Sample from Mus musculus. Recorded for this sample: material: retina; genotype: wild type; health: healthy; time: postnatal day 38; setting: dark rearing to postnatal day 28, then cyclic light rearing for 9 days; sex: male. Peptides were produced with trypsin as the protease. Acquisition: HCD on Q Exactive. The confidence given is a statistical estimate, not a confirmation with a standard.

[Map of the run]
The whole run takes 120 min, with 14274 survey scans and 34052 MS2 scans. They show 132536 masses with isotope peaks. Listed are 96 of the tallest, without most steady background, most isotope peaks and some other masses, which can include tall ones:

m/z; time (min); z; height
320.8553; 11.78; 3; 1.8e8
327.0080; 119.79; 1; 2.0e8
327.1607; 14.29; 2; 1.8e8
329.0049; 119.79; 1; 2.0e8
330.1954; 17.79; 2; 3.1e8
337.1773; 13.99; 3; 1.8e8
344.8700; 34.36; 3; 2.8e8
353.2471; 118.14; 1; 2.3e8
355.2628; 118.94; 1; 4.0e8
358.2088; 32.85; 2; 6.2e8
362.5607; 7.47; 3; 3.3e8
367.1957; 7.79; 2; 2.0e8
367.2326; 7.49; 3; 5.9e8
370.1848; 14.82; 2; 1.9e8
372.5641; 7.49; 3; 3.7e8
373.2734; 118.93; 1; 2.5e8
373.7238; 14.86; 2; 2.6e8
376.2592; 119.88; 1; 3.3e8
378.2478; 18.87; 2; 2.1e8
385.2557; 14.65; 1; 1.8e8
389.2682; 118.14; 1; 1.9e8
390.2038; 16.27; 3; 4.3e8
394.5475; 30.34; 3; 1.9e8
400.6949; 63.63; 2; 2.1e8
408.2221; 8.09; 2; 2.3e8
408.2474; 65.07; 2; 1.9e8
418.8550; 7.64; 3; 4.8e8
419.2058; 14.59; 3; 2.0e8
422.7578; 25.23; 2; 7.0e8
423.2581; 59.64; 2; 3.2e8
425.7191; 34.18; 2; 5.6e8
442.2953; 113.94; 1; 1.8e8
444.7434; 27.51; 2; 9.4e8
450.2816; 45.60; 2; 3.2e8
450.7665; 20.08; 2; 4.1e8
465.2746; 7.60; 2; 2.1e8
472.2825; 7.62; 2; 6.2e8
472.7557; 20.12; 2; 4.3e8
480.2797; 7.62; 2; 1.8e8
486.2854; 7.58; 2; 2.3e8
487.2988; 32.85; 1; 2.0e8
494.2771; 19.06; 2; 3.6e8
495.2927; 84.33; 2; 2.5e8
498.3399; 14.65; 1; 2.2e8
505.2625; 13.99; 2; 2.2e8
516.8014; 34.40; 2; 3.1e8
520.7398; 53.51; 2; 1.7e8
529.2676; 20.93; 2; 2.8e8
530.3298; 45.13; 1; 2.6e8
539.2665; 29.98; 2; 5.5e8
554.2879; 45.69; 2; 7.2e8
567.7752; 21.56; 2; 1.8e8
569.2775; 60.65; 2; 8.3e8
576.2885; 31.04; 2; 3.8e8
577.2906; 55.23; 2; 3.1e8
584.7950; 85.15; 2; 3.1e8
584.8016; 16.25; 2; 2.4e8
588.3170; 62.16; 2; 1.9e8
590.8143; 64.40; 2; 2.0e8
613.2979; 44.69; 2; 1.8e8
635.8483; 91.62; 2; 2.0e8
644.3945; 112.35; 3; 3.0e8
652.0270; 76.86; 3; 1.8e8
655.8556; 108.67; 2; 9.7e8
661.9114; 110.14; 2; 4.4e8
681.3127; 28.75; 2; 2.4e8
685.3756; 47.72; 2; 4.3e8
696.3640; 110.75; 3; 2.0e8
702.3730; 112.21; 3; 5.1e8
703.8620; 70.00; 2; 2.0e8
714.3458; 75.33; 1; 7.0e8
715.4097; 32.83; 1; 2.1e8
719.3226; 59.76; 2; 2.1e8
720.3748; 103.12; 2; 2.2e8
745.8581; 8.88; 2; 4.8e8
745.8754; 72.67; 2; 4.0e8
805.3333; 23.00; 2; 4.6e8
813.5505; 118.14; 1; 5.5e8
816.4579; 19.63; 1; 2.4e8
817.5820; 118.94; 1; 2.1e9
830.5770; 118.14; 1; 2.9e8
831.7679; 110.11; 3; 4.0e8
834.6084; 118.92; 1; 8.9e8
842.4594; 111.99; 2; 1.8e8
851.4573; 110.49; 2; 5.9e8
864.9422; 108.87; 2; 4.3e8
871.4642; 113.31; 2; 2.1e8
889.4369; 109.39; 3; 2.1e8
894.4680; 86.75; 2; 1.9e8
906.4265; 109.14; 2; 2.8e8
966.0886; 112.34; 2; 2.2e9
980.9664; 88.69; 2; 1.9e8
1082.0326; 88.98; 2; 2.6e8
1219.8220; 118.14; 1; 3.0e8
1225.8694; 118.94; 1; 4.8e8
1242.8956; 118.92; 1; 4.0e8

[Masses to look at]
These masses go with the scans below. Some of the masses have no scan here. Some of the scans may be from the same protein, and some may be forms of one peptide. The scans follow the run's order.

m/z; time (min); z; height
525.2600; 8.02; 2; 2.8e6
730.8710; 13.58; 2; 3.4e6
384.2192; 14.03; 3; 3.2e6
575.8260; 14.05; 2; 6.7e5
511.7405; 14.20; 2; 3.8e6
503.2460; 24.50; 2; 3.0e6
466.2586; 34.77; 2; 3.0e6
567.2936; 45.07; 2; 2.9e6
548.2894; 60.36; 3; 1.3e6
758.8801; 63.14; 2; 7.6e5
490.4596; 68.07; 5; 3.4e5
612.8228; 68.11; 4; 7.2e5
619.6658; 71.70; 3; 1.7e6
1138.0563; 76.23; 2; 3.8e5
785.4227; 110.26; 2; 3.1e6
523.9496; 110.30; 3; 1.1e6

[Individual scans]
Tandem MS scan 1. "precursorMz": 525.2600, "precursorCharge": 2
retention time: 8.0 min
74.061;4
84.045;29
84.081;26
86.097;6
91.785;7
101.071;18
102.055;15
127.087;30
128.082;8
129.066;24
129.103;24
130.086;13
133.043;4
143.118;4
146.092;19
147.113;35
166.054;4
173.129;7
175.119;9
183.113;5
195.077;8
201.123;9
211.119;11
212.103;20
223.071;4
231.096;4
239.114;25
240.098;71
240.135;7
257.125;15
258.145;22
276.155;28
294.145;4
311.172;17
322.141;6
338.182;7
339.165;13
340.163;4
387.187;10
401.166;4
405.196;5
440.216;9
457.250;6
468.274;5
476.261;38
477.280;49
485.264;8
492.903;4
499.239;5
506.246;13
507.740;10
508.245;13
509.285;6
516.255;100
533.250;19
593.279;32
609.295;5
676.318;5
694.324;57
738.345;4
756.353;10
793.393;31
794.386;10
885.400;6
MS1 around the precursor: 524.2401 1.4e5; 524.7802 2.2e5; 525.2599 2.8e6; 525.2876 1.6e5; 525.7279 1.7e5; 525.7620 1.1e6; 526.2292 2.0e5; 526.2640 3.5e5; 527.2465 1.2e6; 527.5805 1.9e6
Assigned peaks: 516.255 (prec-H2O++) | 240.098 (b2-NH3+) | 694.324 (y6+) | 147.113 (y1+) | 593.279 (y5+) | 793.393 (y7+) | 84.045 (Imm-E-H2O) | 276.155 (y2+) | 84.081 (Imm-K-NH3) | 239.114 (b2-H2O+) | 129.103 (y1-H2O+) | 258.145 (y2-H2O+) | 101.071 (a1+) | 257.125 (b2+) | 102.055 (Imm-E) | 506.246 (y4+) | 130.086 (y1-NH3+) | 339.165 (b3-NH3+) | 387.187 (y3-H2O+) | 756.353 (b7-H2O+) | 440.216 (b4-NH3+) | 201.123 (int. VT) | 173.129 (int. VT-CO) | 338.182 (b3-H2O+) | 885.400 (b8-H2O+) | 405.196 (y3+) | 183.113 (int. VT-H2O) | 676.318 (y6-H2O+) | 74.061 (Imm-T) | 231.096 (int. TE)
Potential peptides:
  QQVTSTEEK (0.99)
Source protein: Rootletin (Crocc, Q8CJ40)

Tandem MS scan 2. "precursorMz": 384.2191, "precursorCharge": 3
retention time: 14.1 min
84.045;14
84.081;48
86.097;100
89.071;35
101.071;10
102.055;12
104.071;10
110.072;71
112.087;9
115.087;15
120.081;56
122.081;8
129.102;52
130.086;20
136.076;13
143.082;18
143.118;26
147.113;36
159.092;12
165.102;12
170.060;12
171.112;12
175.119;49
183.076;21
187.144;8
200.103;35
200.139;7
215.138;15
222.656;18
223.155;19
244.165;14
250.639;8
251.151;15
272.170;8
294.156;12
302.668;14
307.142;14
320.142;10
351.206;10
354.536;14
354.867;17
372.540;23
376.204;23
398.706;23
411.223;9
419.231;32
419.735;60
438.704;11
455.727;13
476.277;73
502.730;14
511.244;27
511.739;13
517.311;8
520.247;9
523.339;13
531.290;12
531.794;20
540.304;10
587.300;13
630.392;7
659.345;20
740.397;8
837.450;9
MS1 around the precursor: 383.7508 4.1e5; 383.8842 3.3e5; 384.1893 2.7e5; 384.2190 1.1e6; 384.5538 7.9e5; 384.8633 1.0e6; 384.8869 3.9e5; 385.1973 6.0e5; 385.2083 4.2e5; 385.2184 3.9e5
Assigned peaks: 86.097 (Imm-L/I) | 476.277 (y7++) | 110.072 (Imm-H) | 419.735 (y6++) | 175.119 (y1+) | 200.103 (b2+) | 183.076 (b2-NH3+) | 531.794 (y8-NH3++) | 222.656 (y3++) | 84.045 (Imm-E-H2O) | 102.055 (Imm-E) | 101.071 (Imm-Q) | 351.206 (y5++) | 540.304 (y8++) | 112.087 (Imm-R-NH3) | 411.223 (y6-NH3++)
Potential peptides:
  AQLHQELRR (0.99)
Source protein: Rootletin (Crocc, Q8CJ40)

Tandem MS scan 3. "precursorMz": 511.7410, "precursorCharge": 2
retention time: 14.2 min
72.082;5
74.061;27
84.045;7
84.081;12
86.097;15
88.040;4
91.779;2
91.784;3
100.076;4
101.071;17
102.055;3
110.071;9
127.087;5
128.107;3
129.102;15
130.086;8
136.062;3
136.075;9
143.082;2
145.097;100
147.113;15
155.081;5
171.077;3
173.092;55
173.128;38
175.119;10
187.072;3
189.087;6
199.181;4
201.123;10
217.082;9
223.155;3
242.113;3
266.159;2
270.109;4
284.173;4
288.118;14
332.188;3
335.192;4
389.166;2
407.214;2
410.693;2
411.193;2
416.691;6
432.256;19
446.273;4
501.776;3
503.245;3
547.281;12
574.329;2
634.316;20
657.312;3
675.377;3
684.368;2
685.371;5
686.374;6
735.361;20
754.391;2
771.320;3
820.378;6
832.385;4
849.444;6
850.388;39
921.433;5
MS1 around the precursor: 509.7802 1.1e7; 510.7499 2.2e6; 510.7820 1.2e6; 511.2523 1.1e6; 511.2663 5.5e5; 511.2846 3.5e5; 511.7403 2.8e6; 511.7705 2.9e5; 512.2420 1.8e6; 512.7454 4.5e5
Assigned peaks: 145.097 (a2+) | 173.092 (b2+) | 850.388 (y8+) | 173.128 (int. SL-CO) | 74.061 (a1+) | 735.361 (y7+) | 634.316 (y6+) | 432.256 (y4+) | 86.097 (Imm-L/I) | 288.118 (b3+) | 547.281 (y5+) | 201.123 (int. SL) | 175.119 (y1+) | 217.082 (int. DT) | 189.087 (int. TS) | 416.691 (y8-H2O++) | 155.081 (b2-H2O+) | 921.433 (y9+) | 832.385 (y8-H2O+) | 270.109 (b3-H2O+) | 88.040 (Imm-D) | 171.077 (int. TS-H2O) | 187.072 (int. AD) | 389.166 (b4+)
Potential peptides:
  TADTSDGSLR (0.99)
Source protein: Rootletin (Crocc, Q8CJ40)

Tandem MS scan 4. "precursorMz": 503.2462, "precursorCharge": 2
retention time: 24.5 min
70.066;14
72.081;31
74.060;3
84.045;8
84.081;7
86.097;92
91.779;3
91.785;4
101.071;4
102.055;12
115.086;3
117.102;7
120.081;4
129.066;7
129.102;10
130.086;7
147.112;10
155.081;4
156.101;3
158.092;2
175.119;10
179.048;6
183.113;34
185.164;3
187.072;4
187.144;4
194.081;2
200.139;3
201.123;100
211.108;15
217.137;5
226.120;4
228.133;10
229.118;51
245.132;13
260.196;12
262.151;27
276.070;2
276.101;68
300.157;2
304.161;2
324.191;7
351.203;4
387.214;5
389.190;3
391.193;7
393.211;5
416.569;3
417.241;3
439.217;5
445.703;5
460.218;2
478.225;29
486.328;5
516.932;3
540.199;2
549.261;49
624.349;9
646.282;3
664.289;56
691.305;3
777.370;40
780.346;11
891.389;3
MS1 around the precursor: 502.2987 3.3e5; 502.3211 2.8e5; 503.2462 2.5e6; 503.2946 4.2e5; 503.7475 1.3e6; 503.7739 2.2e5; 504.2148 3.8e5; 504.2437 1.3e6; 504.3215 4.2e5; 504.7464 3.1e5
Assigned peaks: 201.123 (a2+) | 86.097 (Imm-L/I) | 664.289 (y6+) | 229.118 (b2+) | 549.261 (y5+) | 777.370 (y7+) | 72.081 (Imm-V) | 478.225 (y4+) | 262.151 (y2+) | 211.108 (b2-H2O+) | 102.055 (a1+) | 175.119 (y1+) | 84.045 (Imm-E-H2O) | 391.193 (y3+) | 324.191 (b3-H2O+) | 439.217 (b4-H2O+) | 187.072 (int. DA) | 646.282 (y6-H2O+) | 389.190 (y7++) | 158.092 (y1-NH3+) | 460.218 (y4-H2O+) | 300.157 (int. LDA)
Potential peptides:
  EVLDASESR (0.99)
Source protein: Rootletin (Crocc, Q8CJ40)

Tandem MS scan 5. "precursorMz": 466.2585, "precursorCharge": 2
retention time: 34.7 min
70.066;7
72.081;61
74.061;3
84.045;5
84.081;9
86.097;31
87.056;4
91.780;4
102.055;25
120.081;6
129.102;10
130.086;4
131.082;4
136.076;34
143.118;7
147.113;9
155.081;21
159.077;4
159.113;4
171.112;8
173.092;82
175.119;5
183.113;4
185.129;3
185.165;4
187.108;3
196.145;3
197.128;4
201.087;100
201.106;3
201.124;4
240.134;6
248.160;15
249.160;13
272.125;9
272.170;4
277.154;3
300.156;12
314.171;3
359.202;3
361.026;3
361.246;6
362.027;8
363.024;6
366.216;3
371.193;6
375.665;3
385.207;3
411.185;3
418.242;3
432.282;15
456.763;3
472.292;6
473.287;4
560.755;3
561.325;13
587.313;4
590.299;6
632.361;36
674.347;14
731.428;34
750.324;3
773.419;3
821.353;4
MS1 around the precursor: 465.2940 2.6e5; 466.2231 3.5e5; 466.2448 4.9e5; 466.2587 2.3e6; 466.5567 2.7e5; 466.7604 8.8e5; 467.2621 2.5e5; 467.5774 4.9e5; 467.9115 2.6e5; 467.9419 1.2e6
Assigned peaks: 201.087 (b2+) | 173.092 (a2+) | 72.081 (Imm-V) | 632.361 (y6+) | 731.428 (y7+) | 86.097 (Imm-L/I) | 102.055 (Imm-E) | 248.160 (y2+) | 432.282 (y4+) | 561.325 (y5+) | 300.156 (b3+) | 129.102 (y1-H2O+) | 147.113 (y1+) | 272.125 (int. AEA) | 84.081 (Imm-K-NH3) | 171.112 (int. VA) | 143.118 (int. VA-CO) | 361.246 (y3+) | 371.193 (b4+) | 84.045 (Imm-E-H2O) | 130.086 (y1-NH3+) | 74.061 (Imm-T) | 385.207 (int. AEAL) | 366.216 (y7++) | 185.129 (int. AL) | 314.171 (int. EAL)
Potential peptides:
  AEVAEALTK (0.99)
Source protein: Rootletin (Crocc, Q8CJ40)

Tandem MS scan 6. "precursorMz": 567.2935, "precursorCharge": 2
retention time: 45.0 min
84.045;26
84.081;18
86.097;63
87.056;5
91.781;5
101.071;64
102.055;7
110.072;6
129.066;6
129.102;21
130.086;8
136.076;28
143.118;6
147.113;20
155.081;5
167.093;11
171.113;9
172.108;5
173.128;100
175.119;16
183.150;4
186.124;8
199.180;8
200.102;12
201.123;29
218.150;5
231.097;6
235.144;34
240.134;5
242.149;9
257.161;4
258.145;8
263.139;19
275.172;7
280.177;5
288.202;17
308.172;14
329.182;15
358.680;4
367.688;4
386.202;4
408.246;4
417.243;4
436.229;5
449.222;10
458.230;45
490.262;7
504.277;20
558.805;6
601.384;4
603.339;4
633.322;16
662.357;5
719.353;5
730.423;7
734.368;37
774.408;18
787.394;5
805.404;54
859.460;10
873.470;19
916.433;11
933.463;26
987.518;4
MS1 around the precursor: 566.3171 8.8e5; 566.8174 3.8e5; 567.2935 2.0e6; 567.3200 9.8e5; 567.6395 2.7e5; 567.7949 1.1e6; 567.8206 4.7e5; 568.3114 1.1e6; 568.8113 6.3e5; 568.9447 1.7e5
Assigned peaks: 173.128 (a2+) | 101.071 (Imm-Q) | 86.097 (Imm-L/I) | 805.404 (y7+) | 458.230 (y8-H2O++) | 734.368 (y6+) | 201.123 (b2+) | 933.463 (y8+) | 84.045 (Imm-E-H2O) | 504.277 (y4+) | 288.202 (y2+) | 633.322 (y5+) | 175.119 (y1+) | 329.182 (b3+) | 200.102 (int. QA) | 916.433 (y8-NH3+) | 242.149 (int. LQ) | 102.055 (Imm-E) | 231.097 (int. TE) | 172.108 (int. QA-CO) | 787.394 (y7-H2O+) | 417.243 (y3+) | 367.688 (y6++) | 358.680 (y6-H2O++)
Potential peptides:
  SLQATESELR (0.99)
Source protein: Rootletin (Crocc, Q8CJ40)

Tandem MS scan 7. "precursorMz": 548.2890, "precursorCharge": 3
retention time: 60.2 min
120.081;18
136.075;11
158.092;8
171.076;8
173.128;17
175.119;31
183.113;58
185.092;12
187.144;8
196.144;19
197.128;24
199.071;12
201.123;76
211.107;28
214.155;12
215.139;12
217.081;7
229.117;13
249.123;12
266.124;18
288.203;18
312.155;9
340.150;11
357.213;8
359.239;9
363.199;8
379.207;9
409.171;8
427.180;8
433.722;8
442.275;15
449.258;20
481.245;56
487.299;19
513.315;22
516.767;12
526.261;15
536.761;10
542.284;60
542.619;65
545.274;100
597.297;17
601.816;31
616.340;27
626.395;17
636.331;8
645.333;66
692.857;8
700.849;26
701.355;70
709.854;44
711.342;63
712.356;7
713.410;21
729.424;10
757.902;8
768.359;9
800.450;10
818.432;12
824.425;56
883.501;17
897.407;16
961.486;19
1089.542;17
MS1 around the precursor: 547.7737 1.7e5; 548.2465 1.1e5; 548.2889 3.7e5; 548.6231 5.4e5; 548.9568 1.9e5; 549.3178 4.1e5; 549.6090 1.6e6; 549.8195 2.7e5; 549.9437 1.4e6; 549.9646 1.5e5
Assigned peaks: 701.355 (y12++) | 542.619 (prec-H2O+++ isotope) | 542.284 (prec-H2O+++) | 175.119 (y1+) | 616.340 (y5+) | 487.299 (y4+) | 288.203 (y2+) | 897.407 (b8-NH3+) | 214.155 (a2+) | 729.424 (y6+) | 359.239 (y3+) | 312.155 (b3-NH3+) | 768.359 (b7-NH3+) | 158.092 (y1-NH3+) | 757.902 (y13++)
Potential peptides:
  QLSGRDQELEQALR (0.99)
Source protein: Rootletin (Crocc, Q8CJ40)

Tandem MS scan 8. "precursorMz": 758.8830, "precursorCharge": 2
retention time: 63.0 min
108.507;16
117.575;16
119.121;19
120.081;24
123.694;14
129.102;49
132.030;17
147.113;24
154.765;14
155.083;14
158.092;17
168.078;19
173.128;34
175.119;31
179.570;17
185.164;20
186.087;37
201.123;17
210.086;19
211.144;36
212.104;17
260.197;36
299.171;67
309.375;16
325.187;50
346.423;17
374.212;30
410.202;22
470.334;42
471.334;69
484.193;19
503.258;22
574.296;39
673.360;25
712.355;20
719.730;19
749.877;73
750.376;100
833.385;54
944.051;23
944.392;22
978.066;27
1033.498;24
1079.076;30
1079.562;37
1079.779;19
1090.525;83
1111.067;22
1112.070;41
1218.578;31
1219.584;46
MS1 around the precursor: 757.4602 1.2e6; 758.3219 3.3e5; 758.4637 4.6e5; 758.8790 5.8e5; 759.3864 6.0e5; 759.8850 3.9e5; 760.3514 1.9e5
Assigned peaks: 750.376 (prec-NH3++) | 1090.525 (y10+) | 749.877 (prec-H2O++) | 299.171 (b3+) | 833.385 (y7+) | 1219.584 (y11+ isotope) | 574.296 (y5+) | 186.087 (b2+) | 173.128 (int. SL-CO) | 1218.578 (y11+) | 175.119 (y1+) | 374.212 (y3+) | 673.360 (y6+) | 1033.498 (y9+) | 410.202 (b4-NH3+) | 503.258 (y4+) | 168.078 (b2-H2O+) | 158.092 (a2+) | 201.123 (int. SL)
Potential peptides:
  QGLQGSLC[Carbamidomethyl]VAEQAR (0.99)
Source protein: Rootletin (Crocc, Q8CJ40)

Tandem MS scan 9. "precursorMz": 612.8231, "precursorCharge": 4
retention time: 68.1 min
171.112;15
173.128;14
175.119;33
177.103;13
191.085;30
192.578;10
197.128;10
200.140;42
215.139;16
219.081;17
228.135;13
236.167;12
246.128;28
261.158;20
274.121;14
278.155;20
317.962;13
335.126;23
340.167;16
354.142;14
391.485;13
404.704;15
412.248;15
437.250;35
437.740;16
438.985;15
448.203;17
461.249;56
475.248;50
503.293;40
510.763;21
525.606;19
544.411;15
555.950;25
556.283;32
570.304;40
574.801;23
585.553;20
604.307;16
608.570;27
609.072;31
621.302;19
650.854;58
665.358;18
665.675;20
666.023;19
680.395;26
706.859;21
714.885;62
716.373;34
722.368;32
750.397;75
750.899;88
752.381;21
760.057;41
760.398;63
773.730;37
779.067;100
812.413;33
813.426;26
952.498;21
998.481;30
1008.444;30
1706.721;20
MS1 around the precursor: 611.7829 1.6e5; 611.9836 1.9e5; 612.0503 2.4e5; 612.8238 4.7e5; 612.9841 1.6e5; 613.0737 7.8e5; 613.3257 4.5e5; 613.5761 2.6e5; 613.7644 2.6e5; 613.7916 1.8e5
Assigned peaks: 779.067 (y21+++) | 750.899 (y13++ isotope) | 750.397 (y13++) | 760.398 (y20+++ isotope) | 714.885 (y12++) | 650.854 (y11++) | 475.248 (b9++) | 760.057 (y20+++) | 503.293 (y4+) | 437.250 (y7++) | 175.119 (y1+) | 812.413 (b8+) | 722.368 (y19+++) | 608.570 (prec-NH3++++) | 574.801 (b11++) | 510.763 (b10++) | 171.112 (b2+) | 228.135 (int. GLG)
Potential peptides:
  LGLGDREAHAQALQDRVDSLQR (0.90)
Source protein: Rootletin (Crocc, Q8CJ40)

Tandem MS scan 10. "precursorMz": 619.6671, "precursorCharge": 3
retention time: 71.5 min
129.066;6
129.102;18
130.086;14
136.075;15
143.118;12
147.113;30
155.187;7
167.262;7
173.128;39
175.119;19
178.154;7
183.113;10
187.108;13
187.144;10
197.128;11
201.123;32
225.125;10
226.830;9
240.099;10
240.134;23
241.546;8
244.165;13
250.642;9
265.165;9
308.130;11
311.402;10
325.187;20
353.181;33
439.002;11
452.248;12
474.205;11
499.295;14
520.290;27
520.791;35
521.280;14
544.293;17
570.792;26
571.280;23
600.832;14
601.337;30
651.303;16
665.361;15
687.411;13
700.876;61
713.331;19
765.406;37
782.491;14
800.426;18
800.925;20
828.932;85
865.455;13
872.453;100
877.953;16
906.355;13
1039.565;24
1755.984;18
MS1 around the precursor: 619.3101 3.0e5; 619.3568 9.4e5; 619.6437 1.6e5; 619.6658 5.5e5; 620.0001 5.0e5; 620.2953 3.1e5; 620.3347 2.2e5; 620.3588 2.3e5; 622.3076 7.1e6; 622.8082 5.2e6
Assigned peaks: 872.453 (y16++) | 828.932 (y15++) | 700.876 (y12++) | 173.128 (a2+) | 201.123 (b2+) | 240.134 (b3-H2O+) | 800.925 (y14++ isotope) | 175.119 (y1+) | 800.426 (y14++) | 544.293 (y9++) | 665.361 (y11++) | 600.832 (y10++) | 183.113 (b2-H2O+)
Potential peptides:
  LSGAQAELALQEESVRR (0.99)
Source protein: Rootletin (Crocc, Q8CJ40)

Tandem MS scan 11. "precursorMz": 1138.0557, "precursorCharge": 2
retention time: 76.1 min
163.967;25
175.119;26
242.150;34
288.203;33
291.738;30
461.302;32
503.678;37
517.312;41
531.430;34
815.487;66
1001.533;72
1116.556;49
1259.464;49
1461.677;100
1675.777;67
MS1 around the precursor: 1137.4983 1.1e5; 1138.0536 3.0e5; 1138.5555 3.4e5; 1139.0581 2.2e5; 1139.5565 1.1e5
Assigned peaks: 1461.677 (y13+) | 1001.533 (y9+) | 815.487 (y7+) | 1116.556 (y10+) | 517.312 (y4+) | 242.150 (b2+) | 288.203 (y2+) | 175.119 (y1+)
Potential peptides:
  LQEQTTLDTEDGEGLQQTLR (0.90)
Source protein: Rootletin (Crocc, Q8CJ40)

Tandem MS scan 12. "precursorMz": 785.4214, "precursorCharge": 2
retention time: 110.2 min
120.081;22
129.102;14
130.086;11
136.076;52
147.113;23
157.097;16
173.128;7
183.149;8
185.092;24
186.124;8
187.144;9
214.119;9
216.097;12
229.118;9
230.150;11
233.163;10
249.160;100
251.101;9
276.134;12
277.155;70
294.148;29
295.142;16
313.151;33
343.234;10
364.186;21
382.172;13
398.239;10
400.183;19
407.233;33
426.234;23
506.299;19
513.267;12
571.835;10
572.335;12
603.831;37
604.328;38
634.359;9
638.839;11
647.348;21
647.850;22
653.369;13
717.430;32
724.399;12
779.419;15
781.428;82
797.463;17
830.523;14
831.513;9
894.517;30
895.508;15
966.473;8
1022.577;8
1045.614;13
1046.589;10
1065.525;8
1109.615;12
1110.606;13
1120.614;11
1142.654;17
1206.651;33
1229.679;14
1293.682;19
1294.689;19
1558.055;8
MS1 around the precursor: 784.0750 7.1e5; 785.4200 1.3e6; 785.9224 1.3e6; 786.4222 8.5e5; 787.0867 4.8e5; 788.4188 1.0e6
Assigned peaks: 249.160 (a2+) | 781.428 (y7+) | 277.155 (b2+) | 136.076 (Imm-Y) | 604.328 (y11++ isotope) | 603.831 (y11++) | 1206.651 (y11+) | 313.151 (int. PSQ) | 407.233 (y3+) | 717.430 (y7-CH4SO+) | 894.517 (y8+) | 294.148 (y2+) | 185.092 (int. SP) | 147.113 (y1+) | 426.234 (int. PSQI) | 120.081 (Imm-F) | 647.850 (y12++ isotope) | 647.348 (y12++) | 364.186 (b3+) | 1294.689 (y12+ isotope) | 1293.682 (y12+) | 506.299 (y4+) | 400.183 (int. SPSQ) | 1142.654 (y11-CH4SO+) | 295.142 (int. PSQ-H2O) | 157.097 (int. SP-CO) | 129.102 (y1-H2O+) | 653.369 (y5+) | 572.335 (y11-CH4SO++ isotope) | 1109.615 (y10+) | 216.097 (int. SQ) | 276.134 (int. GAF) | 724.399 (y6+) | 130.086 (y1-NH3+) | 638.839 (y12-NH3++) | 230.150 (y2-CH4SO+) | 571.835 (y11-CH4SO++) | 343.234 (y3-CH4SO+) | 251.101 (int. YS) | 1022.577 (y9+)
Potential peptides:
  LYSPSQIGAFVLM[Oxidation]K (0.99)
Source protein: Stress-70 protein, mitochondrial (Hspa9, P38647)

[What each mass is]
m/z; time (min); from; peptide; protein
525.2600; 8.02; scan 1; QQVTSTEEK; Crocc
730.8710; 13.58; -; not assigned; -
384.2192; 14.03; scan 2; AQLHQELRR; Crocc
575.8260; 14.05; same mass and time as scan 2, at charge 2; AQLHQELRR; Crocc
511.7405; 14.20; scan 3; TADTSDGSLR; Crocc
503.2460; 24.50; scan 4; EVLDASESR; Crocc
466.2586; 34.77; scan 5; AEVAEALTK; Crocc
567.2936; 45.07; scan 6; SLQATESELR; Crocc
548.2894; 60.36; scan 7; QLSGRDQELEQALR; Crocc
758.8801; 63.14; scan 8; QGLQGSLC[Carbamidomethyl]VAEQAR; Crocc
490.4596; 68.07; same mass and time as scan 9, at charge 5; LGLGDREAHAQALQDRVDSLQR; Crocc
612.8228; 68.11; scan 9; LGLGDREAHAQALQDRVDSLQR; Crocc
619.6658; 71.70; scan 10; LSGAQAELALQEESVRR; Crocc
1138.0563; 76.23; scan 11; LQEQTTLDTEDGEGLQQTLR; Crocc
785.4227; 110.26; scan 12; LYSPSQIGAFVLM[Oxidation]K; Hspa9
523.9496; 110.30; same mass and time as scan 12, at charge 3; LYSPSQIGAFVLM[Oxidation]K; Hspa9

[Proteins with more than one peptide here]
- Scans 1, 2, 3, 4, 5, 6, 7, 8, 9, 10 and 11: 11 peptides of Rootletin (Crocc, Q8CJ40). These scans cover residues 437-456, 478-487, 705-713, 803-816, 843-856, 954-962, 1567-1583, 1601-1610, 1635-1643, 1663-1684 and 1987-1995 of its 2009 residues.